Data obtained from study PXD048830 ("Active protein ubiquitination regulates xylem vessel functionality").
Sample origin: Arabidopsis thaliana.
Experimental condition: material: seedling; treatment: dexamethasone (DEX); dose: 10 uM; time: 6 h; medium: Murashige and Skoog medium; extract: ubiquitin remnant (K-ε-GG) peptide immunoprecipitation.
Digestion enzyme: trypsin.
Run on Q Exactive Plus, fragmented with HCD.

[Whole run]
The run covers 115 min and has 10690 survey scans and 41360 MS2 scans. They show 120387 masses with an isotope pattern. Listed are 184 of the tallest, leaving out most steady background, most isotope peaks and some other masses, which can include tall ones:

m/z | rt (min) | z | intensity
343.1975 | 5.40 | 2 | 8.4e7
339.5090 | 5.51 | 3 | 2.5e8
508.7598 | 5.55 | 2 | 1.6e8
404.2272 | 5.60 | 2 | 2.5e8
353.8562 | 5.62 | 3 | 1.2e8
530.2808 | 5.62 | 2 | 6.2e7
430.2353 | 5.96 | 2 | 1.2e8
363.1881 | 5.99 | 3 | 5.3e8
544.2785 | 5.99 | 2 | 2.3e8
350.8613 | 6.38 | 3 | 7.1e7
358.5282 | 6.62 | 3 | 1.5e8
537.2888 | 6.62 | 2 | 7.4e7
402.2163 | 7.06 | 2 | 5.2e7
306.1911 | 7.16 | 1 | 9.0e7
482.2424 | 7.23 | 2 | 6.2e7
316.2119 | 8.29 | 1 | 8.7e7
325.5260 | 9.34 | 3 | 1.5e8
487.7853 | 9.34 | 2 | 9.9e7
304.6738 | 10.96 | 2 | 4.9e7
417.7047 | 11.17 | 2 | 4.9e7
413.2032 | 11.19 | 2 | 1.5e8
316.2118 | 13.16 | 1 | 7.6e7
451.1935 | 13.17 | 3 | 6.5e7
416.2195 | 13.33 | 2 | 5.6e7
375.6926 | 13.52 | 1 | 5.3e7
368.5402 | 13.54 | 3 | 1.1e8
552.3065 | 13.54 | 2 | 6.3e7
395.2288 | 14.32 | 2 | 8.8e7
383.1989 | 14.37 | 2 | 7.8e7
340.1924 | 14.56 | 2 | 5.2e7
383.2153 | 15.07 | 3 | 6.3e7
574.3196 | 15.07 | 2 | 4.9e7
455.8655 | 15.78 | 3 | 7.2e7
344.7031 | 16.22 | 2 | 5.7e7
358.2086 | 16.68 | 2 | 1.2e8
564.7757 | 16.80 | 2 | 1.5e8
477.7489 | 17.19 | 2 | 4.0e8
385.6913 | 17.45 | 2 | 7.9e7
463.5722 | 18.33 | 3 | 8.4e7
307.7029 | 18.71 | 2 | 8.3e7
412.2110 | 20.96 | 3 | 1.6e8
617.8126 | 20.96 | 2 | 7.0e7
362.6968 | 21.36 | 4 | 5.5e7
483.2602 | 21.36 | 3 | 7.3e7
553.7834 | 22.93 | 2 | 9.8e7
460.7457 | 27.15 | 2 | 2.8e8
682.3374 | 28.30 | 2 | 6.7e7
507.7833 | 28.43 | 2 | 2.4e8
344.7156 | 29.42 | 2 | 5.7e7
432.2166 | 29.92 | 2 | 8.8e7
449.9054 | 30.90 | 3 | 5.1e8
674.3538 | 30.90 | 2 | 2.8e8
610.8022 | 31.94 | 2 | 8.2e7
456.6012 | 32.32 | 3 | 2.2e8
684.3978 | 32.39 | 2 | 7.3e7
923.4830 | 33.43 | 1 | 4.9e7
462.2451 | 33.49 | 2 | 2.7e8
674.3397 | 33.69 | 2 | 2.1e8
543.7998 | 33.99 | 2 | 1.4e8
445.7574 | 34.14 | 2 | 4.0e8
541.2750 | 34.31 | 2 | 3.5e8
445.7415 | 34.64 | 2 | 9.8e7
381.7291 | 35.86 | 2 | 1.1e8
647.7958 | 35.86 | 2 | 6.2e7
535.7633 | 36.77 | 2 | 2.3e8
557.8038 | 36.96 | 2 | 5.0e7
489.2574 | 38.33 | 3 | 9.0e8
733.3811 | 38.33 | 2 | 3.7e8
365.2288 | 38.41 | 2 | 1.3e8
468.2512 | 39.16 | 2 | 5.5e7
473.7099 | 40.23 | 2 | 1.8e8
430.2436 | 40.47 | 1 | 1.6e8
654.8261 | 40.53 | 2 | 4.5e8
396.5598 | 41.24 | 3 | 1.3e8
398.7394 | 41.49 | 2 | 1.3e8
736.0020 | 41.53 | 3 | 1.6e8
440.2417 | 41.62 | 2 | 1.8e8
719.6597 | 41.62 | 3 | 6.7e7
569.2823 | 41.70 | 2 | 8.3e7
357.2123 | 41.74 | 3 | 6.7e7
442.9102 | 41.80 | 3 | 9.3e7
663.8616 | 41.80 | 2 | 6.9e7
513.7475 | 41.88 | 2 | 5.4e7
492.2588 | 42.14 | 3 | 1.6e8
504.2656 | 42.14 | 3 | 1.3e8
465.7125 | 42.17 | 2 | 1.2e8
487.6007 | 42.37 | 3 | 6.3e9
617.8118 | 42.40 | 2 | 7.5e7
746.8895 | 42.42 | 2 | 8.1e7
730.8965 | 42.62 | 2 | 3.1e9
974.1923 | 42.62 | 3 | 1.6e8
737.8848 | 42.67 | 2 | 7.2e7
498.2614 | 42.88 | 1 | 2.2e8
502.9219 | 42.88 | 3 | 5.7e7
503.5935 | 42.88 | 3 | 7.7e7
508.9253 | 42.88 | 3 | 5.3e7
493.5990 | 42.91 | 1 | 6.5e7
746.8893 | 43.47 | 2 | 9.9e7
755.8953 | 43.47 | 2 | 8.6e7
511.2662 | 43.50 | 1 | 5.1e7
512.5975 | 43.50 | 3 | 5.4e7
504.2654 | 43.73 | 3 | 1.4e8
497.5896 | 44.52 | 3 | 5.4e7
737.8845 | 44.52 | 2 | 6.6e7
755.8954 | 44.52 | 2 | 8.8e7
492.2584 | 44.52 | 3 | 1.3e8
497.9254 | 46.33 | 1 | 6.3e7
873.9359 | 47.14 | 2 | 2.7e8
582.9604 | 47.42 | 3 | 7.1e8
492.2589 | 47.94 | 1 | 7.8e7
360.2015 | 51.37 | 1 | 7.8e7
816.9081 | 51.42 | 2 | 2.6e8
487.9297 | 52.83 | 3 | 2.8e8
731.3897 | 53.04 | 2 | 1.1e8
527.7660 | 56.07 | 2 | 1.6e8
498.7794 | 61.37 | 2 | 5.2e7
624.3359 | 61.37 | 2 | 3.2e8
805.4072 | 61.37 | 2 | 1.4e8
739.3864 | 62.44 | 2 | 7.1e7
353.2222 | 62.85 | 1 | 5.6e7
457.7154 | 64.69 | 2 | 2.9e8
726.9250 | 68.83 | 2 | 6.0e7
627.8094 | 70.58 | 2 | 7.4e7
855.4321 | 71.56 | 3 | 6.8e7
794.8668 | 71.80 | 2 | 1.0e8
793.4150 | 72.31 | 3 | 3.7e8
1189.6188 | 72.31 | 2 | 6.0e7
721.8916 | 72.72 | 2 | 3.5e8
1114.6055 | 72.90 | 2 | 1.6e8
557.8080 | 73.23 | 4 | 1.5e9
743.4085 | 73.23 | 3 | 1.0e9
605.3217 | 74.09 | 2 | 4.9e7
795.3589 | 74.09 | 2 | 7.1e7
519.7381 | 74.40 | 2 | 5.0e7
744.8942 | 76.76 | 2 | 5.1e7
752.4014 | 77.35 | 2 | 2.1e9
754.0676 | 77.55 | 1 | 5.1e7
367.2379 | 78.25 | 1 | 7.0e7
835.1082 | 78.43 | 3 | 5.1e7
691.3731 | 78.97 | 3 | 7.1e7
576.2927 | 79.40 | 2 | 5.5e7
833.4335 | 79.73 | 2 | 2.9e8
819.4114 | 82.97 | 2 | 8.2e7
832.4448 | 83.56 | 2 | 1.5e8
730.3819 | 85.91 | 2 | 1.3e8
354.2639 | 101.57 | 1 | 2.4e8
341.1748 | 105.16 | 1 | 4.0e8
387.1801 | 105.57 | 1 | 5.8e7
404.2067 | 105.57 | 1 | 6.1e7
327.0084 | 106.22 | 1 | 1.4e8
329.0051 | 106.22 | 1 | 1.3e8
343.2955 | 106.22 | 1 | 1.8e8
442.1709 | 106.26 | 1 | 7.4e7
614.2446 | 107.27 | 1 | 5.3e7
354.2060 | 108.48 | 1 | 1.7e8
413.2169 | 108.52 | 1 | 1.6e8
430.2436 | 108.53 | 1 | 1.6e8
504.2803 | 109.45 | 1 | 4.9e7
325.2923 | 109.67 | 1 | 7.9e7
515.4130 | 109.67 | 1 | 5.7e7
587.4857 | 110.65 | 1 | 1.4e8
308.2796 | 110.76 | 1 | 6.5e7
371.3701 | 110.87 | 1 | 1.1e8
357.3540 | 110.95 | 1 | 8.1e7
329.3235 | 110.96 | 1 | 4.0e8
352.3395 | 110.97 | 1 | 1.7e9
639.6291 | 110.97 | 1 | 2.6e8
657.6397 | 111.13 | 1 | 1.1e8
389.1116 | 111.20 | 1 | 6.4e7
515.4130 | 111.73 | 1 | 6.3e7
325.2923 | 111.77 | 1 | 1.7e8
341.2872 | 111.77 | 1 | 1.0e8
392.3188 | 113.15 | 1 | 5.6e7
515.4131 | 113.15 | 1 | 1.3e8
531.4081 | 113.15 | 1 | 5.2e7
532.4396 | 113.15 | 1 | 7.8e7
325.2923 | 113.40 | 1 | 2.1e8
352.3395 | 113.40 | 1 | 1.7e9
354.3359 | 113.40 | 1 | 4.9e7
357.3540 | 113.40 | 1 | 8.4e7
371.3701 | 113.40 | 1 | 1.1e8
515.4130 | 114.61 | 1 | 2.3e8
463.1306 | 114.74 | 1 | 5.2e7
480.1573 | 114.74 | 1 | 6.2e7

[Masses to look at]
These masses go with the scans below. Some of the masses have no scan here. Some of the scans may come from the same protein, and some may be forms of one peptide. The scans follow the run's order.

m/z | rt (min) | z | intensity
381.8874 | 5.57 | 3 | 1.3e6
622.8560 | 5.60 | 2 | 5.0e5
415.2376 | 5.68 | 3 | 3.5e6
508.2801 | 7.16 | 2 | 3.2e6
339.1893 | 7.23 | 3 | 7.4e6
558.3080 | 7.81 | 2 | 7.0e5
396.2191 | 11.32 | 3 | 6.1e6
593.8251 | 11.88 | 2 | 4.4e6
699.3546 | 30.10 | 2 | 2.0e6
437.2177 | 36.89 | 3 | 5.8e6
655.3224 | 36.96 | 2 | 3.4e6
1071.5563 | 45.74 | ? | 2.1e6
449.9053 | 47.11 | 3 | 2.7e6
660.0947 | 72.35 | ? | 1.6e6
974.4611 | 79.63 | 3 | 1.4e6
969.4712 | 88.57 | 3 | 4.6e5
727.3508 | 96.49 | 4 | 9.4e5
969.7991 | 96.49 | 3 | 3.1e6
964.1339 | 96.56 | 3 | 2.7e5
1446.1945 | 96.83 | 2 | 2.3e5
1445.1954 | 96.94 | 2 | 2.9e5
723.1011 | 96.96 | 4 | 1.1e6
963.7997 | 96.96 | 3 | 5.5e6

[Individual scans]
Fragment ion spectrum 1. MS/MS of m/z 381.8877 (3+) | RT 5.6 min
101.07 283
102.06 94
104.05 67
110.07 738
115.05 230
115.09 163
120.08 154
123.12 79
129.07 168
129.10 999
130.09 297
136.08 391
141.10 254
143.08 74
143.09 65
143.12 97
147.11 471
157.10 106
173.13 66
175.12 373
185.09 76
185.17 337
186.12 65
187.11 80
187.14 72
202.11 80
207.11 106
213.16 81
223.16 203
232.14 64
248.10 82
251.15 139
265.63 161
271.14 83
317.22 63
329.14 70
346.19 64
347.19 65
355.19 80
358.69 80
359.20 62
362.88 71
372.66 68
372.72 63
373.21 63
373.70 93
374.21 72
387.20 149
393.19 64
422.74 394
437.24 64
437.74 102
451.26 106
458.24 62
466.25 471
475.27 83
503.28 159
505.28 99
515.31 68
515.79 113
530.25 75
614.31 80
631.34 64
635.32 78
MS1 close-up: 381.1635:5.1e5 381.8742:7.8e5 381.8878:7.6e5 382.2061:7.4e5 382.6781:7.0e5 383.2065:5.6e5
Interpretation: LVSPK(gg)SDRK
Match confidence: 99%
Alternative assignments: none in contention
Source protein: BAG family molecular chaperone regulator 7 (BAG7, Q9LVA0)
Peak identities: 129.10 is y1-H2O | 130.09 is y1-NH3 | 147.11 is y1 | 185.17 is a2 | 213.16 is b2 | 374.21 is y5²⁺ | 422.74 is y6²⁺ | 466.25 is y7²⁺ | 505.28 is y4 | 515.79 is y8²⁺

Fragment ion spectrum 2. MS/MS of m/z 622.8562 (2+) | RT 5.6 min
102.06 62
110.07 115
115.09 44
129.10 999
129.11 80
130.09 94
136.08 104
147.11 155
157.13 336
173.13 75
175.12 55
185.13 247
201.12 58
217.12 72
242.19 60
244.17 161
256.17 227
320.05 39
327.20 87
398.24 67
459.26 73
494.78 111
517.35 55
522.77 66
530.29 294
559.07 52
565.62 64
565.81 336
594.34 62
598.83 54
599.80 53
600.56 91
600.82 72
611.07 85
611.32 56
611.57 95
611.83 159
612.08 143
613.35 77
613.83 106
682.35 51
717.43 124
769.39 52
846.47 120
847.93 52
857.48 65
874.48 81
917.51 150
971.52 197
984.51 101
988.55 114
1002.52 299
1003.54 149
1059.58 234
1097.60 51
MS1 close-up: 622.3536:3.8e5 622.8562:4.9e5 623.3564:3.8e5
Interpretation: AIAAAEAEKK(gg)K picked at isotope +1
Match confidence: 60%
Alternative assignments: AIAAAEAEK(gg)KK picked at isotope +1 - 35%
Localization is not certain.
Source protein: BAG family molecular chaperone regulator 7 (BAG7, Q9LVA0)
Peak identities (top candidate): 102.06 is imm(E) | 129.10 is y1-H2O | 130.09 is y1-NH3 | 147.11 is y1 | 157.13 is a2 | 185.13 is b2 | 256.17 is b3 | 327.20 is b4 | 398.24 is b5 | 459.26 is y7²⁺ | 494.78 is y8²⁺ | 517.35 is y3 | 530.29 is y9²⁺ | 613.35 is precursor-H2O²⁺ | 613.83 is precursor-NH3²⁺ | 717.43 is y5 | 846.47 is y6 | 917.51 is y7 | 971.52 is y8-NH3 | 988.55 is y8 | 1059.58 is y9 | 1097.60 is b10

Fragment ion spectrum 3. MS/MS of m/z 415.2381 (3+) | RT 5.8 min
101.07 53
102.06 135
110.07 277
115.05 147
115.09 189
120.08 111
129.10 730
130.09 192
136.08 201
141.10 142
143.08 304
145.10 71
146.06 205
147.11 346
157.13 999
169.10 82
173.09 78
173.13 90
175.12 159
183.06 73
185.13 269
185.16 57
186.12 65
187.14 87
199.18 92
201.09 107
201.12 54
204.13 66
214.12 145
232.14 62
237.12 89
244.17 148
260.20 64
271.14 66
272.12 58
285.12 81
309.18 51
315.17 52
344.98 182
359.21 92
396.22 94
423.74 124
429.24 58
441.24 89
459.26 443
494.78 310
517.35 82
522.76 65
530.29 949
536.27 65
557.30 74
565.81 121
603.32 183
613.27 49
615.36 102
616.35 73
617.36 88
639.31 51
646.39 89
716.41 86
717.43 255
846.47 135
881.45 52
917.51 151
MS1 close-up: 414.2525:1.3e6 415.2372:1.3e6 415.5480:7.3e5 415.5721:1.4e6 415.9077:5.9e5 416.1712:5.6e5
Interpretation: AIAAAEAEK(gg)KK
Match confidence: 60%
Alternative assignments: AIAAAEAEKK(gg)K - 35%
Localization is not certain.
Source protein: BAG family molecular chaperone regulator 7 (BAG7, Q9LVA0)
Peak identities (top candidate): 102.06 is imm(E) | 115.09 is internal AA-CO | 129.10 is y1-H2O | 130.09 is y1-NH3 | 143.08 is internal AA | 147.11 is y1 | 157.13 is a2 | 173.09 is internal AE-CO | 185.13 is b2 | 201.09 is internal AE | 214.12 is internal AAA | 272.12 is internal AAE | 359.21 is y5²⁺ | 423.74 is y6²⁺ | 459.26 is y7²⁺ | 494.78 is y8²⁺ | 517.35 is y3 | 530.29 is y9²⁺ | 646.39 is y4 | 717.43 is y5 | 846.47 is y6 | 917.51 is y7

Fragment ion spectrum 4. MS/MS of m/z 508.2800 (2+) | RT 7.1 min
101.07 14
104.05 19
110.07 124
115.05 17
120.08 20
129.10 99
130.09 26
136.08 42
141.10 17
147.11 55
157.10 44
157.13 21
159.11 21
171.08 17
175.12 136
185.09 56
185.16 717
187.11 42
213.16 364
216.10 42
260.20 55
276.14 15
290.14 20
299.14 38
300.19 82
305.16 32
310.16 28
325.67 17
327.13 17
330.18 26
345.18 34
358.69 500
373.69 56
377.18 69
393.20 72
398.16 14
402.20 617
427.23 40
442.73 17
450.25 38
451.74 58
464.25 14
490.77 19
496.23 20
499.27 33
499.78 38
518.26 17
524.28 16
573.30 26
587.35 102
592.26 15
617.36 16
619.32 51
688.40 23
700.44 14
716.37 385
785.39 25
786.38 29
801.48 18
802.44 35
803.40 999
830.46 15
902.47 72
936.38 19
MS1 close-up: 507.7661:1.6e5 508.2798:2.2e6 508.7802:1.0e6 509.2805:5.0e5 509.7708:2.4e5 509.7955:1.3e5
Relative to scan 1, the neutral mass is about 128.10 Da lighter. Shared peaks include scan 1's b2. Moved by the same mass, divided by the ion's charge: that scan's y4 to 377.18 (y3 here), y5²⁺ to 310.16 (y4²⁺ here), y6²⁺ to 358.69 (y5²⁺ here), y7²⁺ to 402.20 (y6²⁺ here), y8²⁺ to 451.74 (y7²⁺ here).
Interpretation: LVSPK(gg)SDR
Match confidence: 99%
Alternative assignments: none in contention
Source protein: BAG family molecular chaperone regulator 7 (BAG7, Q9LVA0)
Peak identities: 157.10 is internal SP-CO | 159.11 is internal VS-CO | 175.12 is y1 | 185.09 is internal SP | 185.16 is a2 | 187.11 is internal VS | 213.16 is b2 | 300.19 is b3 | 310.16 is y4²⁺ | 330.18 is internal K(gg)S | 358.69 is y5²⁺ | 377.18 is y3 | 393.20 is y6-H2O²⁺ | 402.20 is y6²⁺ | 427.23 is internal SPK(gg) | 442.73 is y7-H2O²⁺ | 451.74 is y7²⁺ | 499.27 is precursor-H2O²⁺ | 619.32 is y4 | 716.37 is y5 | 785.39 is y6-H2O | 803.40 is y6 | 902.47 is y7

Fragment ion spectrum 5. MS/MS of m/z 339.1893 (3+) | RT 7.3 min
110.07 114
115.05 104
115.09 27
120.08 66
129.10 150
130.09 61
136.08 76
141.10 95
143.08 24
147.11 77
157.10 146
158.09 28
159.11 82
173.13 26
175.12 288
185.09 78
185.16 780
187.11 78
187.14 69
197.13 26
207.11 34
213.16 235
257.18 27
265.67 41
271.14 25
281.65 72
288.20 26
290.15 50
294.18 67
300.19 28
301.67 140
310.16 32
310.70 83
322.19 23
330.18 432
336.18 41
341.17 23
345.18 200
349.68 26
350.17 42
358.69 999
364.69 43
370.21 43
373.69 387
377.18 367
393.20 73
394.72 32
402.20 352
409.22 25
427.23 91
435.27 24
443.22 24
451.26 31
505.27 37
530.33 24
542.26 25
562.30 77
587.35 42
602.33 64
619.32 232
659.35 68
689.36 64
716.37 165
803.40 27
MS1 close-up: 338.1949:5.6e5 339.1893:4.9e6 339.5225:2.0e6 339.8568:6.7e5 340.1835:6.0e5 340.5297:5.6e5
Same neutral mass as scan 4, at another charge and at about the same time. Shared peaks include that scan's y1, y3, y4, y4²⁺, y5, y5²⁺, y6 and y6²⁺.
Interpretation: LVSPK(gg)SDR
Match confidence: 99%
Alternative assignments: none in contention
Source protein: BAG family molecular chaperone regulator 7 (BAG7, Q9LVA0)
Peak identities: 157.10 is internal SP-CO | 158.09 is y1-NH3 | 159.11 is internal VS-CO | 175.12 is y1 | 185.09 is internal SP | 185.16 is a2 | 187.11 is internal VS | 213.16 is b2 | 290.15 is y2 | 300.19 is b3 | 310.16 is y4²⁺ | 330.18 is internal K(gg)S | 349.68 is y5-H2O²⁺ | 350.17 is y5-NH3²⁺ | 358.69 is y5²⁺ | 377.18 is y3 | 393.20 is y6-H2O²⁺ | 402.20 is y6²⁺ | 409.22 is internal SPK(gg)-H2O | 427.23 is internal SPK(gg) | 619.32 is y4 | 716.37 is y5 | 803.40 is y6

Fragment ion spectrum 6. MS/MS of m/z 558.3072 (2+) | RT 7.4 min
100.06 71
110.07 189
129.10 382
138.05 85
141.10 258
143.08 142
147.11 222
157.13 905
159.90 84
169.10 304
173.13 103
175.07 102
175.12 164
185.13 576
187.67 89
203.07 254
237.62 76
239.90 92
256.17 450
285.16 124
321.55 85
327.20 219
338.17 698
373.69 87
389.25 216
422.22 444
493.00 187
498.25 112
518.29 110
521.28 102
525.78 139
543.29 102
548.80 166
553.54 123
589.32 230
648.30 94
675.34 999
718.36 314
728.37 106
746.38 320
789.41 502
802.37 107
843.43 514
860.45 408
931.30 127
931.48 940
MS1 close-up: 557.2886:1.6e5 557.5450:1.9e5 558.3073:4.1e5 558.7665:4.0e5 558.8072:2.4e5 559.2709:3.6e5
Interpretation: AIAAAEAEK(gg)K
Match confidence: 99%
Alternative assignments: none in contention
Source protein: BAG family molecular chaperone regulator 7 (BAG7, Q9LVA0)
Peak identities: 129.10 is y1-H2O | 143.08 is internal AA | 147.11 is y1 | 157.13 is a2 | 185.13 is b2 | 256.17 is b3 | 327.20 is b4 | 389.25 is y2 | 518.29 is y3 | 589.32 is y4 | 718.36 is y5 | 789.41 is y6 | 843.43 is y7-NH3 | 860.45 is y7 | 931.48 is y8

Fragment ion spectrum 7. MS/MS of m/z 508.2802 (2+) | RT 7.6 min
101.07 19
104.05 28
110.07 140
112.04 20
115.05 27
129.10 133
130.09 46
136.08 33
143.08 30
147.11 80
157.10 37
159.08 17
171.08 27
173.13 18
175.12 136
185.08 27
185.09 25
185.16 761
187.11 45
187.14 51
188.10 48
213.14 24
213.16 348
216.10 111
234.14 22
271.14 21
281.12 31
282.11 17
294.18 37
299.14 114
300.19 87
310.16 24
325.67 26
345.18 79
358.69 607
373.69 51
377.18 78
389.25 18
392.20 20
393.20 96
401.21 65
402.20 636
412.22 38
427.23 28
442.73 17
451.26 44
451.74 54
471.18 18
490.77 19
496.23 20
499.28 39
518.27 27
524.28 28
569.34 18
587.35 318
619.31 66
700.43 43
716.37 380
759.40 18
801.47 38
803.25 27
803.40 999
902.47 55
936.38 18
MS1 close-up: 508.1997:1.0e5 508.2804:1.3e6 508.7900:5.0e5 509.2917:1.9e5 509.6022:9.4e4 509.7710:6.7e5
The same neutral mass as scan 5, at another charge and at about the same time. Shared peaks include that scan's y1, y3, y4, y4²⁺, y5, y5²⁺, y6 and y6²⁺.
Interpretation: LVSPK(gg)SDR
Match confidence: 99%
Alternative assignments: none in contention
Source protein: BAG family molecular chaperone regulator 7 (BAG7, Q9LVA0)
Peak identities: 157.10 is internal SP-CO | 175.12 is y1 | 185.09 is internal SP | 185.16 is a2 | 187.11 is internal VS | 213.16 is b2 | 300.19 is b3 | 310.16 is y4²⁺ | 358.69 is y5²⁺ | 377.18 is y3 | 393.20 is y6-H2O²⁺ | 402.20 is y6²⁺ | 412.22 is b7-H2O²⁺ | 427.23 is internal SPK(gg) | 442.73 is y7-H2O²⁺ | 451.74 is y7²⁺ | 499.28 is precursor-H2O²⁺ | 619.31 is y4 | 716.37 is y5 | 803.40 is y6 | 902.47 is y7

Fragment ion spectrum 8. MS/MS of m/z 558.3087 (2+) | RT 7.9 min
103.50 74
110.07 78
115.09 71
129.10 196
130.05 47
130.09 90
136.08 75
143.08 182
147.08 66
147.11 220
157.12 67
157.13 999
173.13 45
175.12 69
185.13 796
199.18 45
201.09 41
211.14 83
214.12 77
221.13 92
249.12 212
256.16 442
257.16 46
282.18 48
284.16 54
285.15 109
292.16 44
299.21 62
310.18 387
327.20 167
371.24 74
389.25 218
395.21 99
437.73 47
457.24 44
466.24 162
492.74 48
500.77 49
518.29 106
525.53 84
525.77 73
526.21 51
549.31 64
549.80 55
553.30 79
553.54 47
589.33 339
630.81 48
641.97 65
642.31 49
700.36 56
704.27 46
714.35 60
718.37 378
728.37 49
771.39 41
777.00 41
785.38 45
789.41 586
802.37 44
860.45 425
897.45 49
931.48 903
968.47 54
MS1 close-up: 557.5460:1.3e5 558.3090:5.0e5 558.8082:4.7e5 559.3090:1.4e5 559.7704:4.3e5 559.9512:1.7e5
Same precursor as scan 6. The peaks in common include that scan's y1, y2, y3, y4, y5, y6, y7 and y8.
Interpretation: AIAAAEAEK(gg)K
Match confidence: 99%
Alternative assignments: none in contention
Source protein: BAG family molecular chaperone regulator 7 (BAG7, Q9LVA0)
Peak identities: 115.09 is internal AA-CO | 129.10 is y1-H2O | 130.09 is y1-NH3 | 143.08 is internal AA | 147.11 is y1 | 157.13 is a2 | 185.13 is b2 | 201.09 is internal AE | 214.12 is internal AAA | 256.16 is b3 | 299.21 is a4 | 327.20 is b4 | 371.24 is y2-H2O | 389.25 is y2 | 395.21 is y6²⁺ | 457.24 is y8-H2O²⁺ | 466.24 is y8²⁺ | 518.29 is y3 | 549.31 is precursor-H2O²⁺ | 549.80 is precursor-NH3²⁺ | 589.33 is y4 | 700.36 is y5-H2O | 718.37 is y5 | 789.41 is y6 | 860.45 is y7 | 931.48 is y8

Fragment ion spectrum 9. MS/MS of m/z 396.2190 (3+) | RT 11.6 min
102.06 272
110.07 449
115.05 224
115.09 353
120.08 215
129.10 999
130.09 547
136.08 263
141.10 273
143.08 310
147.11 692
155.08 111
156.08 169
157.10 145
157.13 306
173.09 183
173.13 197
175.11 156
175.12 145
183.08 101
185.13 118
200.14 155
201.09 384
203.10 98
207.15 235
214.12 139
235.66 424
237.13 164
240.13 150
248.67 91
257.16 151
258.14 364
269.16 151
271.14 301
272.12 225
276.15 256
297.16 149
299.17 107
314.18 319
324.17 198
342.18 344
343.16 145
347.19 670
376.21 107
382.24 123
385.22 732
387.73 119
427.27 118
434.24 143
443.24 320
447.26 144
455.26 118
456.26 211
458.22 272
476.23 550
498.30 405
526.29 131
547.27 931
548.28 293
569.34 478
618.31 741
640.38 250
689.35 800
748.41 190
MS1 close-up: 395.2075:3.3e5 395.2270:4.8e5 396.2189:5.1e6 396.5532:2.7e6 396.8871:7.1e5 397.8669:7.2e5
Interpretation: AK(gg)AIAAAEAEK
Match confidence: 99%
Alternative assignments: none in contention
Source protein: BAG family molecular chaperone regulator 7 (BAG7, Q9LVA0)
Peak identities: 102.06 is imm(E) | 115.09 is internal AA-CO | 129.10 is y1-H2O | 130.09 is y1-NH3 | 143.08 is internal AA | 147.11 is y1 | 157.13 is internal AI-CO | 173.09 is internal AE-CO | 183.08 is internal AE-H2O | 185.13 is internal AI | 201.09 is internal AE | 214.12 is internal AAA | 258.14 is y2-H2O | 272.12 is internal AAE | 276.15 is y2 | 297.16 is b2-NH3 | 343.16 is internal AAAE | 347.19 is y3 | 385.22 is b3 | 427.27 is internal K(gg)AI | 458.22 is y4-H2O | 476.23 is y4 | 498.30 is b4 | 547.27 is y5 | 569.34 is b5 | 618.31 is y6 | 640.38 is b6 | 689.35 is y7

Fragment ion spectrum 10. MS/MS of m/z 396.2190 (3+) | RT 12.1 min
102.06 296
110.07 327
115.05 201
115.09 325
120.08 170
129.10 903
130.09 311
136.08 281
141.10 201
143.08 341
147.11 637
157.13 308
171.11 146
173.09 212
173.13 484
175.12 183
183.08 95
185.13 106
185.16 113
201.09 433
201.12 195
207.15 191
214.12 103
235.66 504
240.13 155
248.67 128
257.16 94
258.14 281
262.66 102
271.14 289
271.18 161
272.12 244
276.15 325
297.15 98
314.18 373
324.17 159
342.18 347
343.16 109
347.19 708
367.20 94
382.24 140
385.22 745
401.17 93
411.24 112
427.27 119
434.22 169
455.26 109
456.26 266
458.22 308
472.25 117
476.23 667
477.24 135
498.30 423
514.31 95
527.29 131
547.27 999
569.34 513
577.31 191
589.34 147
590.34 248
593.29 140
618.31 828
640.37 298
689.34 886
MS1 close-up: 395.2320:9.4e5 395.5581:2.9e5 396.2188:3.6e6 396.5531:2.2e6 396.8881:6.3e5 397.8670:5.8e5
Same precursor as scan 9. Shared peaks include that scan's b6, y1, y2, y3, y4, y5, y6 and y7.
Interpretation: AK(gg)AIAAAEAEK
Match confidence: 99%
Alternative assignments: none in contention
Source protein: BAG family molecular chaperone regulator 7 (BAG7, Q9LVA0)
Peak identities: 102.06 is imm(E) | 115.09 is internal AA-CO | 129.10 is y1-H2O | 130.09 is y1-NH3 | 143.08 is internal AA | 147.11 is y1 | 157.13 is internal AI-CO | 173.09 is internal AE-CO | 183.08 is internal AE-H2O | 185.13 is internal AI | 201.09 is internal AE | 214.12 is internal AAA | 258.14 is y2-H2O | 272.12 is internal AAE | 276.15 is y2 | 297.15 is b2-NH3 | 314.18 is b2 | 343.16 is internal AAAE | 347.19 is y3 | 385.22 is b3 | 401.17 is internal AEAE | 427.27 is internal K(gg)AI | 458.22 is y4-H2O | 476.23 is y4 | 498.30 is b4 | 547.27 is y5 | 569.34 is b5 | 618.31 is y6 | 640.37 is b6 | 689.34 is y7

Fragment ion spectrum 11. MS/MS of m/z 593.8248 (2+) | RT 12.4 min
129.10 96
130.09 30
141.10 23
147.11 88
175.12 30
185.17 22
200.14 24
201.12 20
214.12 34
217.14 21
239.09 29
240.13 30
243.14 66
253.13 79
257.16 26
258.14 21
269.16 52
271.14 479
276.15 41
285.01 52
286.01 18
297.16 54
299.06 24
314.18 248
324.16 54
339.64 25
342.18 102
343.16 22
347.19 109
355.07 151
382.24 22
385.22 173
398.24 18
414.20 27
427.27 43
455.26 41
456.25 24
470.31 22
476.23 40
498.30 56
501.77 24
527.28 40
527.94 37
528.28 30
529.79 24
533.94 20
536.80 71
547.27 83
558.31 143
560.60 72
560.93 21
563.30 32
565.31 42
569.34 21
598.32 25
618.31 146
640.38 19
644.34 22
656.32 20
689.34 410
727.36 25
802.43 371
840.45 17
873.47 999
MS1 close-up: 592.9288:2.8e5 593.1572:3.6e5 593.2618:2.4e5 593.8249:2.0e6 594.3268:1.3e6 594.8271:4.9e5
Same neutral mass as scan 9, in a different charge state. The peaks in common include scan 9's b6, y1, y2, y3, y4, y5, y6 and y7.
Interpretation: AK(gg)AIAAAEAEK
Match confidence: 99%
Alternative assignments: none in contention
Source protein: BAG family molecular chaperone regulator 7 (BAG7, Q9LVA0)
Peak identities: 129.10 is y1-H2O | 130.09 is y1-NH3 | 147.11 is y1 | 214.12 is internal AAA | 258.14 is y2-H2O | 276.15 is y2 | 297.16 is b2-NH3 | 314.18 is b2 | 343.16 is internal AAAE | 347.19 is y3 | 385.22 is b3 | 427.27 is internal K(gg)AI | 456.25 is b9²⁺ | 470.31 is a4 | 476.23 is y4 | 498.30 is b4 | 547.27 is y5 | 558.31 is y10²⁺ | 569.34 is b5 | 618.31 is y6 | 640.38 is b6 | 689.34 is y7 | 802.43 is y8 | 840.45 is b8 | 873.47 is y9

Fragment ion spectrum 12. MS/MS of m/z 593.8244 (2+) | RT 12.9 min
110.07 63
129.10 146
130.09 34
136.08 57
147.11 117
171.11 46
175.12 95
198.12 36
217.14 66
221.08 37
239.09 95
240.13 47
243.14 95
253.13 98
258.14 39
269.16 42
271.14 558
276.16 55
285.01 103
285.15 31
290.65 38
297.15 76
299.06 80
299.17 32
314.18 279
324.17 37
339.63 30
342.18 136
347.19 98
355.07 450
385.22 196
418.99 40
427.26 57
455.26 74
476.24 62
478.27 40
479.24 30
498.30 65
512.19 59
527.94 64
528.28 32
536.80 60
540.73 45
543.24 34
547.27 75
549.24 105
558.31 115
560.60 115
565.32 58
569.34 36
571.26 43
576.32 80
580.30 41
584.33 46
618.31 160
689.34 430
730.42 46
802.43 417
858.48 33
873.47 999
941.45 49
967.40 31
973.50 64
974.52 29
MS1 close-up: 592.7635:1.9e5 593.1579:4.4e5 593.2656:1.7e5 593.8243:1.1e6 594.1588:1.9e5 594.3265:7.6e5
Same precursor as scan 11. Shared peaks include that scan's y3, y4, y5, y6, y7, y8, y9 and y10²⁺.
Interpretation: AK(gg)AIAAAEAEK
Match confidence: 99%
Alternative assignments: none in contention
Source protein: BAG family molecular chaperone regulator 7 (BAG7, Q9LVA0)
Peak identities: 129.10 is y1-H2O | 130.09 is y1-NH3 | 147.11 is y1 | 258.14 is y2-H2O | 276.16 is y2 | 297.15 is b2-NH3 | 314.18 is b2 | 347.19 is y3 | 385.22 is b3 | 427.26 is internal K(gg)AI | 476.24 is y4 | 498.30 is b4 | 547.27 is y5 | 558.31 is y10²⁺ | 569.34 is b5 | 618.31 is y6 | 689.34 is y7 | 802.43 is y8 | 873.47 is y9

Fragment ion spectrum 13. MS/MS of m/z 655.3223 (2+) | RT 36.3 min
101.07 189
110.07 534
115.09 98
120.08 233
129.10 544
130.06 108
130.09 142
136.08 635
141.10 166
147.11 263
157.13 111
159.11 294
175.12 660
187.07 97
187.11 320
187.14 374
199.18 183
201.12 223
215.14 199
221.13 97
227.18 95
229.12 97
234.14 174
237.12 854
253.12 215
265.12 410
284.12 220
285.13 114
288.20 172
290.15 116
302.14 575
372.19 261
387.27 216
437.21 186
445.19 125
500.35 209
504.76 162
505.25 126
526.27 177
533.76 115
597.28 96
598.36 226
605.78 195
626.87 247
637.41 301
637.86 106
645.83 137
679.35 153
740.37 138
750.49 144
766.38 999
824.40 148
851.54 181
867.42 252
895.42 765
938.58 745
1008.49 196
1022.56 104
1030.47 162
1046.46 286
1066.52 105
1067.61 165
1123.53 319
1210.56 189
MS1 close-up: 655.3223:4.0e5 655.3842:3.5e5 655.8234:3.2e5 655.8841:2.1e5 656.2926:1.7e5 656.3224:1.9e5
Interpretation: VSDLESK(gg)FDR
Match confidence: 99%
Alternative assignments: none in contention
Source protein: BAG family molecular chaperone regulator 7 (BAG7, Q9LVA0)
Peak identities: 120.08 is imm(F) | 159.11 is a2 | 175.12 is y1 | 187.11 is b2 | 284.12 is b3-H2O | 290.15 is y2 | 302.14 is b3 | 437.21 is y3 | 445.19 is internal SDLE | 504.76 is y7²⁺ | 597.28 is y9-NH3²⁺ | 605.78 is y9²⁺ | 679.35 is y4 | 766.38 is y5 | 895.42 is y6 | 1008.49 is y7 | 1123.53 is y8 | 1210.56 is y9

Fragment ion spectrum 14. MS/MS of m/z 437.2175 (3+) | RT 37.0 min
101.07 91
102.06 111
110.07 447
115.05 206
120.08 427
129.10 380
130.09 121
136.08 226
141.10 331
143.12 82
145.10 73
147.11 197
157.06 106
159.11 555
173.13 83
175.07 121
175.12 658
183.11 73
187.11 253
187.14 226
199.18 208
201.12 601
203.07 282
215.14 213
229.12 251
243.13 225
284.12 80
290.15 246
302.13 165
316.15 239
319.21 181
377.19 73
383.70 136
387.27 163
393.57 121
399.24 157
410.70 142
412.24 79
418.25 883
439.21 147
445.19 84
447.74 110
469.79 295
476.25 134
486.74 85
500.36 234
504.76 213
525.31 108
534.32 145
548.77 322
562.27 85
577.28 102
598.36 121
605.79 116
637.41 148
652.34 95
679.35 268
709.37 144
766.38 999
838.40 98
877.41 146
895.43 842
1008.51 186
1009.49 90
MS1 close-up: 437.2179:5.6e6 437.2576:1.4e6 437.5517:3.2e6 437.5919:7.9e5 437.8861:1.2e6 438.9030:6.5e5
The same neutral mass as scan 13, at another charge. The peaks in common include that scan's y1, y2, y4, y5, y6, y7, y7²⁺ and y9²⁺.
Interpretation: VSDLESK(gg)FDR
Match confidence: 99%
Alternative assignments: none in contention
Source protein: BAG family molecular chaperone regulator 7 (BAG7, Q9LVA0)
Peak identities: 102.06 is imm(E) | 120.08 is imm(F) | 159.11 is a2 | 175.12 is y1 | 187.11 is b2 | 284.12 is b3-H2O | 290.15 is y2 | 302.13 is b3 | 316.15 is internal SDL | 383.70 is y5²⁺ | 439.21 is y6-H2O²⁺ | 445.19 is internal SDLE | 504.76 is y7²⁺ | 562.27 is y8²⁺ | 605.79 is y9²⁺ | 679.35 is y4 | 766.38 is y5 | 877.41 is y6-H2O | 895.43 is y6 | 1008.51 is y7

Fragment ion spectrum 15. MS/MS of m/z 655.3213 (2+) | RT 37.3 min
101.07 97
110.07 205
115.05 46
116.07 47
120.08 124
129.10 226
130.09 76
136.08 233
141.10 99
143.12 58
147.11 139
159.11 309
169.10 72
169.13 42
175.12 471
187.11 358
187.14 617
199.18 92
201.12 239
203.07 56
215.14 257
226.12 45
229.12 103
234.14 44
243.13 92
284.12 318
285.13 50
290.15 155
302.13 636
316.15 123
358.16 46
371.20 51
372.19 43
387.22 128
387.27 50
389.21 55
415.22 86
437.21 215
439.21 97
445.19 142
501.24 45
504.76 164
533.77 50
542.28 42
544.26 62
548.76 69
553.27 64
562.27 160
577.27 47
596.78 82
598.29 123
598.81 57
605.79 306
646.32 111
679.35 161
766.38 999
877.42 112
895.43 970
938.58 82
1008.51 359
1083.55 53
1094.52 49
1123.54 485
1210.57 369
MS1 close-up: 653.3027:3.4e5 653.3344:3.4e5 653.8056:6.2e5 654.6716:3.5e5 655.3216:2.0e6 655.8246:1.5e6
The same precursor as scan 13. Shared peaks include scan 13's y4, y5, y6, y7, y7²⁺, y8, y9 and y9²⁺.
Interpretation: VSDLESK(gg)FDR
Match confidence: 99%
Alternative assignments: none in contention
Source protein: BAG family molecular chaperone regulator 7 (BAG7, Q9LVA0)
Peak identities: 120.08 is imm(F) | 159.11 is a2 | 169.10 is b2-H2O | 175.12 is y1 | 187.11 is b2 | 201.12 is internal DL-CO | 203.07 is internal SD | 215.14 is internal LE-CO | 229.12 is internal DL | 243.13 is internal LE | 284.12 is b3-H2O | 290.15 is y2 | 302.13 is b3 | 316.15 is internal SDL | 358.16 is internal DLE | 387.22 is a4 | 415.22 is b4 | 437.21 is y3 | 439.21 is y6-H2O²⁺ | 445.19 is internal SDLE | 504.76 is y7²⁺ | 544.26 is b5 | 553.27 is y8-H2O²⁺ | 562.27 is y8²⁺ | 596.78 is y9-H2O²⁺ | 605.79 is y9²⁺ | 646.32 is precursor-H2O²⁺ | 679.35 is y4 | 766.38 is y5 | 877.42 is y6-H2O | 895.43 is y6 | 1008.51 is y7 | 1123.54 is y8 | 1210.57 is y9

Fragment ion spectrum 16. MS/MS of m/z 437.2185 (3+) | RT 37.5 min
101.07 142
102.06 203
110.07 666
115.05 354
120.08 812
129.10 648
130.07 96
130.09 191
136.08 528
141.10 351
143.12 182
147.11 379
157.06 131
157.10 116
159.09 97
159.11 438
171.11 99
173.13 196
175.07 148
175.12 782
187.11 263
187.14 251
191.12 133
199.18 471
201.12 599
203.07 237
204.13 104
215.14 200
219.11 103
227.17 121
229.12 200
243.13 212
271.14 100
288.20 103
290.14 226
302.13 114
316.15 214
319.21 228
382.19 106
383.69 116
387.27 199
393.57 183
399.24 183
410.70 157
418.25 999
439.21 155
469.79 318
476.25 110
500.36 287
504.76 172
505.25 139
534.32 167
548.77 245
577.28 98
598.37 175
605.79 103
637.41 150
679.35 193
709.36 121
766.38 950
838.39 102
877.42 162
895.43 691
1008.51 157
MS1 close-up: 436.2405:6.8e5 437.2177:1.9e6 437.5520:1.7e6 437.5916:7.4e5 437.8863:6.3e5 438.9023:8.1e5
Same precursor as scan 14. Recurring here: scan 14's y2, y4, y5, y5²⁺, y6, y7, y7²⁺ and y9²⁺.
Interpretation: VSDLESK(gg)FDR
Match confidence: 99%
Alternative assignments: none in contention
Source protein: BAG family molecular chaperone regulator 7 (BAG7, Q9LVA0)
Peak identities: 102.06 is imm(E) | 120.08 is imm(F) | 159.11 is a2 | 175.12 is y1 | 187.11 is b2 | 219.11 is y3²⁺ | 290.14 is y2 | 302.13 is b3 | 316.15 is internal SDL | 383.69 is y5²⁺ | 439.21 is y6-H2O²⁺ | 504.76 is y7²⁺ | 605.79 is y9²⁺ | 679.35 is y4 | 766.38 is y5 | 877.42 is y6-H2O | 895.43 is y6 | 1008.51 is y7

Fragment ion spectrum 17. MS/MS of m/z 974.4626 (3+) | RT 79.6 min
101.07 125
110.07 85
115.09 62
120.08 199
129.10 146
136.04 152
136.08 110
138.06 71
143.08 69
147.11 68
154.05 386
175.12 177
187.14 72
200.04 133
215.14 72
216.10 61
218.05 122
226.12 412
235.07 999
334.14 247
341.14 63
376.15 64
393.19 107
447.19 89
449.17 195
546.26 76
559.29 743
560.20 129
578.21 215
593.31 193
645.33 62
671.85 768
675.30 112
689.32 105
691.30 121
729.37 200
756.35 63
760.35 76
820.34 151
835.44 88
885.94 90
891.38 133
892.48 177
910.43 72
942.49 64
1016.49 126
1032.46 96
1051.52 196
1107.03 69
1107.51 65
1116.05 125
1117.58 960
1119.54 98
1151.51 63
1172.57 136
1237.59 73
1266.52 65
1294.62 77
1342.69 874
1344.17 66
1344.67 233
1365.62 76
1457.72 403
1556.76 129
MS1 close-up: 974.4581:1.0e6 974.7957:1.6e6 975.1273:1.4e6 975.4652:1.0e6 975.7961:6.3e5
Interpretation: SM(ox)VDELEAM(ox)LDVVDPQPQGK(gg)SLSMR
Match confidence: 99%
Alternative assignments: none in contention
Source protein: BAG family molecular chaperone regulator 7 (BAG7, Q9LVA0)
Peak identities: 101.07 is imm(Q) | 175.12 is y1 | 226.12 is internal PQ | 235.07 is b2 | 334.14 is b3 | 341.14 is internal DPQ | 376.15 is internal M(ox)LD | 393.19 is y3 | 447.19 is internal AM(ox)LD | 449.17 is b4 | 559.29 is y9²⁺ | 560.20 is b5-H2O | 578.21 is b5 | 593.31 is y5 | 671.85 is y11²⁺ | 691.30 is b6 | 729.37 is y12²⁺ | 820.34 is b7 | 835.44 is y6 | 885.94 is y15²⁺ | 891.38 is b8 | 892.48 is y7 | 942.49 is y16²⁺ | 1051.52 is y18²⁺ | 1107.03 is y19-H2O²⁺ | 1116.05 is y19²⁺ | 1117.58 is y9 | 1151.51 is b10 | 1172.57 is y20²⁺ | 1266.52 is b11 | 1294.62 is y22²⁺ | 1342.69 is y11 | 1344.17 is y23²⁺ | 1365.62 is b24-NH3²⁺ | 1457.72 is y12

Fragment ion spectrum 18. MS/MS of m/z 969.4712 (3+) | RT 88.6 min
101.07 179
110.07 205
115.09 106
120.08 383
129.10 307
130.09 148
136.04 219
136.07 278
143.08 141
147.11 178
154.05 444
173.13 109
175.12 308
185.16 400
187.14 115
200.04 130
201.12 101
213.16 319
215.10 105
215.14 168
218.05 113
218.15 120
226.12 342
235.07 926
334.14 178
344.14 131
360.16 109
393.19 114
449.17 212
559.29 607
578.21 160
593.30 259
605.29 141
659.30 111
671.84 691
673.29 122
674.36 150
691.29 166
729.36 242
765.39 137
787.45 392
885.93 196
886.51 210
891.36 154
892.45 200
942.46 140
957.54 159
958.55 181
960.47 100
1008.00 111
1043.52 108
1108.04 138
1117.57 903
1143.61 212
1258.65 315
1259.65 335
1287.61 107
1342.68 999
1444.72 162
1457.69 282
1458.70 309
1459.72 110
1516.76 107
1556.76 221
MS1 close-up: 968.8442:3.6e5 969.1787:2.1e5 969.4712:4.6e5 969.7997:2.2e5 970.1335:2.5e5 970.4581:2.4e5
Interpretation: SM(ox)VDELEAMLDVVDPQPQGK(gg)SLSMR picked at isotope +1
Match confidence: 90%
Alternative assignments: none in contention
Source protein: BAG family molecular chaperone regulator 7 (BAG7, Q9LVA0)
Peak identities: 101.07 is imm(Q) | 173.13 is internal SL-CO | 175.12 is y1 | 201.12 is internal SL | 215.10 is internal VD | 226.12 is internal PQ | 235.07 is b2 | 334.14 is b3 | 344.14 is internal VDE | 360.16 is internal MLD | 393.19 is y3 | 449.17 is b4 | 559.29 is y9²⁺ | 578.21 is b5 | 593.30 is y5 | 671.84 is y11²⁺ | 673.29 is b6-H2O | 691.29 is b6 | 729.36 is y12²⁺ | 885.93 is y15²⁺ | 891.36 is b8 | 892.45 is y7 | 1008.00 is y17²⁺ | 1043.52 is y18²⁺ | 1108.04 is y19²⁺ | 1117.57 is y9 | 1342.68 is y11 | 1457.69 is y12 | 1458.70 is y12 isotope | 1556.76 is y13

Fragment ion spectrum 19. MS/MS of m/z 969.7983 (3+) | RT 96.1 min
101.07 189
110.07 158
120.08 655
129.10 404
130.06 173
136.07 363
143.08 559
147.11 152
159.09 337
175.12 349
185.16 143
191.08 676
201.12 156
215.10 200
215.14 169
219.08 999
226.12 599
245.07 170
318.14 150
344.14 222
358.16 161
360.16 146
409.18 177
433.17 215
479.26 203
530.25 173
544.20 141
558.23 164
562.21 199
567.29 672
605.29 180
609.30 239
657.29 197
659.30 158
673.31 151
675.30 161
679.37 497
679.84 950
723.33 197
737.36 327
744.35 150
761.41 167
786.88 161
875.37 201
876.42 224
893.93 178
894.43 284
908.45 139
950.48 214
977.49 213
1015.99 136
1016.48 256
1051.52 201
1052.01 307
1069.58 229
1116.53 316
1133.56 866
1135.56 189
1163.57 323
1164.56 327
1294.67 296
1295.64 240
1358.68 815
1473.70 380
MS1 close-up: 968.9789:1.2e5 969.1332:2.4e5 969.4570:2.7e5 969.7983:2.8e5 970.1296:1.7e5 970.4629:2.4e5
Interpretation: SMVDELEAMLDVVDPQPQGK(gg)SLSM(ox)R picked at isotope +2
Match confidence: 99%
Alternative assignments: none in contention
Source protein: BAG family molecular chaperone regulator 7 (BAG7, Q9LVA0)
Peak identities: 101.07 is imm(Q) | 175.12 is y1 | 191.08 is a2 | 201.12 is internal SL | 215.10 is internal VD | 219.08 is b2 | 226.12 is internal PQ | 245.07 is internal DE | 318.14 is b3 | 344.14 is internal VDE | 358.16 is internal DEL | 360.16 is internal MLD | 409.18 is y3 | 433.17 is b4 | 544.20 is b5-H2O | 562.21 is b5 | 567.29 is y9²⁺ | 609.30 is y5 | 657.29 is b6-H2O | 675.30 is b6 | 679.84 is y11²⁺ | 737.36 is y12²⁺ | 786.88 is y13²⁺ | 875.37 is b8 | 893.93 is y15²⁺ | 894.43 is y15²⁺ isotope | 908.45 is y7 | 950.48 is y16²⁺ | 1015.99 is y17²⁺ | 1016.48 is y17²⁺ isotope | 1051.52 is y18²⁺ | 1116.53 is y9-NH3 | 1133.56 is y9 | 1163.57 is y20-H2O²⁺ | 1294.67 is y11-CH4SO | 1358.68 is y11 | 1473.70 is y12

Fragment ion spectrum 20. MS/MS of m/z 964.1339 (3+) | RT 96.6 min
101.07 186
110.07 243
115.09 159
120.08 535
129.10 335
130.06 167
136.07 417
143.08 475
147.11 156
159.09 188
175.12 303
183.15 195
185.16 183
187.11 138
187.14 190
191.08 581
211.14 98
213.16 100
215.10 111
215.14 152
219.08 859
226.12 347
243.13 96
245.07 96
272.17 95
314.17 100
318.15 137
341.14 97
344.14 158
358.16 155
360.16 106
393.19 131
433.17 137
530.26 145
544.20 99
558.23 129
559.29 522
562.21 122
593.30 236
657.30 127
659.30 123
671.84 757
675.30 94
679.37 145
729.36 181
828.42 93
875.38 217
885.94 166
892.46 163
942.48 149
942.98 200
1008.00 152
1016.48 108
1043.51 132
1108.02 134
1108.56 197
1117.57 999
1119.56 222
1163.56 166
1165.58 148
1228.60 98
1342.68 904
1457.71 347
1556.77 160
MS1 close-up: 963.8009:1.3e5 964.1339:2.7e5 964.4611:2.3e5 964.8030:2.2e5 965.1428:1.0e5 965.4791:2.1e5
Interpretation: SMVDELEAMLDVVDPQPQGK(gg)SLSMR picked at isotope +1
Match confidence: 99%
Alternative assignments: none in contention
Source protein: BAG family molecular chaperone regulator 7 (BAG7, Q9LVA0)
Peak identities: 101.07 is imm(Q) | 175.12 is y1 | 187.11 is internal VD-CO | 191.08 is a2 | 215.10 is internal VD | 215.14 is internal EL-CO | 219.08 is b2 | 226.12 is internal PQ | 243.13 is internal EL | 245.07 is internal DE | 314.17 is internal LEA | 318.15 is b3 | 341.14 is internal DPQ | 344.14 is internal VDE | 358.16 is internal DEL | 360.16 is internal MLD | 393.19 is y3 | 433.17 is b4 | 544.20 is b5-H2O | 559.29 is y9²⁺ | 562.21 is b5 | 593.30 is y5 | 671.84 is y11²⁺ | 675.30 is b6 | 729.36 is y12²⁺ | 875.38 is b8 | 885.94 is y15²⁺ | 892.46 is y7 | 942.48 is y16²⁺ | 942.98 is y16²⁺ isotope | 1008.00 is y17²⁺ | 1043.51 is y18²⁺ | 1117.57 is y9 | 1228.60 is y10-NH3 | 1342.68 is y11 | 1457.71 is y12 | 1556.77 is y13

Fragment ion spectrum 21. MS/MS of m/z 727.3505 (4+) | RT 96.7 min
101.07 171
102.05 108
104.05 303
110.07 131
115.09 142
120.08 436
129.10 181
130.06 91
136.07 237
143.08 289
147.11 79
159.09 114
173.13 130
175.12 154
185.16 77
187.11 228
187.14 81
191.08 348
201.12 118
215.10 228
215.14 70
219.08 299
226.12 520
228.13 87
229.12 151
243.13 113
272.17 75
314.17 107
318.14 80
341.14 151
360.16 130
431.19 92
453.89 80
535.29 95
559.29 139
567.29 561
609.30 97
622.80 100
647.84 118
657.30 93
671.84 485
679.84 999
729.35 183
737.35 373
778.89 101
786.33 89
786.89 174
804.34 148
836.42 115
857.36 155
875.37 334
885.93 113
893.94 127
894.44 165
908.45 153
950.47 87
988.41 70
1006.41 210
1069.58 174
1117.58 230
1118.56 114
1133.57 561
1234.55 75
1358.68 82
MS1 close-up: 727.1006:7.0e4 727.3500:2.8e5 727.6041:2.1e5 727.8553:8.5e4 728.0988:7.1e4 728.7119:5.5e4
Interpretation: SMVDELEAMLDVVDPQPQGK(gg)SLSM(ox)R picked at isotope +1
Match confidence: 99%
Alternative assignments: none in contention
Source protein: BAG family molecular chaperone regulator 7 (BAG7, Q9LVA0)
Peak identities: 101.07 is imm(Q) | 102.05 is imm(E) | 104.05 is imm(M) | 173.13 is internal SL-CO | 175.12 is y1 | 187.11 is internal VD-CO | 191.08 is a2 | 201.12 is internal SL | 215.10 is internal VD | 215.14 is internal EL-CO | 219.08 is b2 | 226.12 is internal PQ | 229.12 is internal LD | 243.13 is internal EL | 314.17 is internal LEA | 318.14 is b3 | 341.14 is internal DPQ | 360.16 is internal MLD | 535.29 is y9-CH4SO²⁺ | 567.29 is y9²⁺ | 609.30 is y5 | 622.80 is y10-NH3²⁺ | 647.84 is y11-CH4SO²⁺ | 679.84 is y11²⁺ | 737.35 is y12²⁺ | 786.33 is b7-H2O | 786.89 is y13²⁺ | 804.34 is b7 | 836.42 is y14²⁺ | 857.36 is b8-H2O | 875.37 is b8 | 893.94 is y15²⁺ | 894.44 is y15²⁺ isotope | 908.45 is y7 | 950.47 is y16²⁺ | 988.41 is b9-H2O | 1006.41 is b9 | 1133.57 is y9 | 1358.68 is y11

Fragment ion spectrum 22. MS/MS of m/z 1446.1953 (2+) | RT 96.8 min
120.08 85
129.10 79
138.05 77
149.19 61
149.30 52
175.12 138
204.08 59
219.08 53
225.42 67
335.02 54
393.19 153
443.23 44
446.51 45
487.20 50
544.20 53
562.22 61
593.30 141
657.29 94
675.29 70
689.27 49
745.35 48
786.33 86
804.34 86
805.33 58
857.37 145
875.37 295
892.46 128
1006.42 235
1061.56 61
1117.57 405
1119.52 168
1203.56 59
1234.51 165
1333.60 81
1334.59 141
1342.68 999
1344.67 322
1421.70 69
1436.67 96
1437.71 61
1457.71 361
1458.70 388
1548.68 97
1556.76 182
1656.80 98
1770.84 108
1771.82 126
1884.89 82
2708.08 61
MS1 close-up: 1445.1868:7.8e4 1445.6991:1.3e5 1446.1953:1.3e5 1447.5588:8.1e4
Interpretation: SMVDELEAMLDVVDPQPQGK(gg)SLSMR picked at isotope +2
Match confidence: 99%
Alternative assignments: none in contention
Source protein: BAG family molecular chaperone regulator 7 (BAG7, Q9LVA0)
Peak identities: 175.12 is y1 | 219.08 is b2 | 393.19 is y3 | 487.20 is internal DELE | 544.20 is b5-H2O | 562.22 is b5 | 593.30 is y5 | 657.29 is b6-H2O | 675.29 is b6 | 786.33 is b7-H2O | 804.34 is b7 | 857.37 is b8-H2O | 875.37 is b8 | 892.46 is y7 | 1006.42 is b9 | 1117.57 is y9 | 1234.51 is b11 | 1333.60 is b12 | 1334.59 is b12 isotope | 1342.68 is y11 | 1436.67 is precursor-NH3²⁺ | 1457.71 is y12 | 1458.70 is y12 isotope | 1556.76 is y13 | 1770.84 is y15

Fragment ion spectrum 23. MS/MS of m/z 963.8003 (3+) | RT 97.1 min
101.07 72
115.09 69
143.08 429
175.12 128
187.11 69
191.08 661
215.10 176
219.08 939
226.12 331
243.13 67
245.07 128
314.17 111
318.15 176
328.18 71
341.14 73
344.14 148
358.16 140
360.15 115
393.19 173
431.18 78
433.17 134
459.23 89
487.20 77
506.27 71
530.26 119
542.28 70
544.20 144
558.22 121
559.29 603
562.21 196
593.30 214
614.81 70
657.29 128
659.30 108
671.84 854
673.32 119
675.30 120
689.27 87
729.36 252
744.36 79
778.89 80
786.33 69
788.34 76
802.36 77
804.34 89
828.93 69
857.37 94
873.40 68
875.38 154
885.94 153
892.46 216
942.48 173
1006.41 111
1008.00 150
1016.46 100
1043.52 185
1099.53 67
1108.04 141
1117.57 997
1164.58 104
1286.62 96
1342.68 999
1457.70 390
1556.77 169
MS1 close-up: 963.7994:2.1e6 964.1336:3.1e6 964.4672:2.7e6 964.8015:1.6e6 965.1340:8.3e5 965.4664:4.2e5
Relative to scan 17, this peptide measures about 31.99 Da lighter. The peaks in common include scan 17's y9, y9²⁺, y11, y11²⁺, y12, y12²⁺, y15²⁺ and y16²⁺.
Interpretation: SMVDELEAMLDVVDPQPQGK(gg)SLSMR
Match confidence: 99%
Alternative assignments: none in contention
Source protein: BAG family molecular chaperone regulator 7 (BAG7, Q9LVA0)
Peak identities: 101.07 is imm(Q) | 175.12 is y1 | 187.11 is internal VD-CO | 191.08 is a2 | 215.10 is internal VD | 219.08 is b2 | 226.12 is internal PQ | 243.13 is internal EL | 245.07 is internal DE | 314.17 is internal LEA | 318.15 is b3 | 328.18 is internal LDV | 341.14 is internal DPQ | 344.14 is internal VDE | 358.16 is internal DEL | 360.15 is internal MLD | 393.19 is y3 | 433.17 is b4 | 459.23 is internal MLDV | 487.20 is internal DELE | 506.27 is y4 | 544.20 is b5-H2O | 559.29 is y9²⁺ | 562.21 is b5 | 593.30 is y5 | 614.81 is y10-NH3²⁺ | 657.29 is b6-H2O | 671.84 is y11²⁺ | 675.30 is b6 | 729.36 is y12²⁺ | 778.89 is y13²⁺ | 786.33 is b7-H2O | 804.34 is b7 | 857.37 is b8-H2O | 875.38 is b8 | 885.94 is y15²⁺ | 892.46 is y7 | 942.48 is y16²⁺ | 1006.41 is b9 | 1008.00 is y17²⁺ | 1043.52 is y18²⁺ | 1099.53 is y19-NH3²⁺ | 1108.04 is y19²⁺ | 1117.57 is y9 | 1164.58 is y20²⁺ | 1286.62 is y22²⁺ | 1342.68 is y11 | 1457.70 is y12 | 1556.77 is y13

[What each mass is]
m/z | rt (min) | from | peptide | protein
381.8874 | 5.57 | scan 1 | LVSPK(gg)SDRK | BAG7
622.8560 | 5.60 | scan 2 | AIAAAEAEKK(gg)K picked at isotope +1 (site uncertain) | BAG7
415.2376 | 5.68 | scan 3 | AIAAAEAEK(gg)KK (site uncertain) | BAG7
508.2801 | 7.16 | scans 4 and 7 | LVSPK(gg)SDR | BAG7
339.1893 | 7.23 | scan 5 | LVSPK(gg)SDR | BAG7
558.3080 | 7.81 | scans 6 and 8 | AIAAAEAEK(gg)K | BAG7
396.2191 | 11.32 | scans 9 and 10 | AK(gg)AIAAAEAEK | BAG7
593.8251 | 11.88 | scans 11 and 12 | AK(gg)AIAAAEAEK | BAG7
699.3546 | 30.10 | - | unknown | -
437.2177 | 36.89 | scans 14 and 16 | VSDLESK(gg)FDR | BAG7
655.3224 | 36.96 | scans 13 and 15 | VSDLESK(gg)FDR | BAG7
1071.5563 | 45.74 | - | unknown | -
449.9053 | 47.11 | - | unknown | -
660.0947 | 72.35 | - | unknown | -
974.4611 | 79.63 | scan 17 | SM(ox)VDELEAM(ox)LDVVDPQPQGK(gg)SLSMR | BAG7
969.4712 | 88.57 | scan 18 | SM(ox)VDELEAMLDVVDPQPQGK(gg)SLSMR picked at isotope +1 | BAG7
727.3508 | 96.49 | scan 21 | SMVDELEAMLDVVDPQPQGK(gg)SLSM(ox)R picked at isotope +1 | BAG7
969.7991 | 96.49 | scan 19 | SMVDELEAMLDVVDPQPQGK(gg)SLSM(ox)R picked at isotope +2 | BAG7
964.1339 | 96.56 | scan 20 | SMVDELEAMLDVVDPQPQGK(gg)SLSMR picked at isotope +1 | BAG7
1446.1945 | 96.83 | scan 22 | SMVDELEAMLDVVDPQPQGK(gg)SLSMR picked at isotope +2 | BAG7
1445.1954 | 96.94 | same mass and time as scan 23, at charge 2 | SMVDELEAMLDVVDPQPQGK(gg)SLSMR | BAG7
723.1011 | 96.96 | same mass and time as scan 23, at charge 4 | SMVDELEAMLDVVDPQPQGK(gg)SLSMR | BAG7
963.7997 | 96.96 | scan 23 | SMVDELEAMLDVVDPQPQGK(gg)SLSMR | BAG7

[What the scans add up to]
- Scans 1, 2, 3, 4, 5, 6, 7, 8, 9, 10, 11, 12, 13, 14, 15, 16, 17, 18, 19, 20, 21, 22 and 23: 7 peptides of BAG family molecular chaperone regulator 7 (BAG7, Q9LVA0). These scans cover residues 96-114, 185-197 and 391-415 of its 446 residues.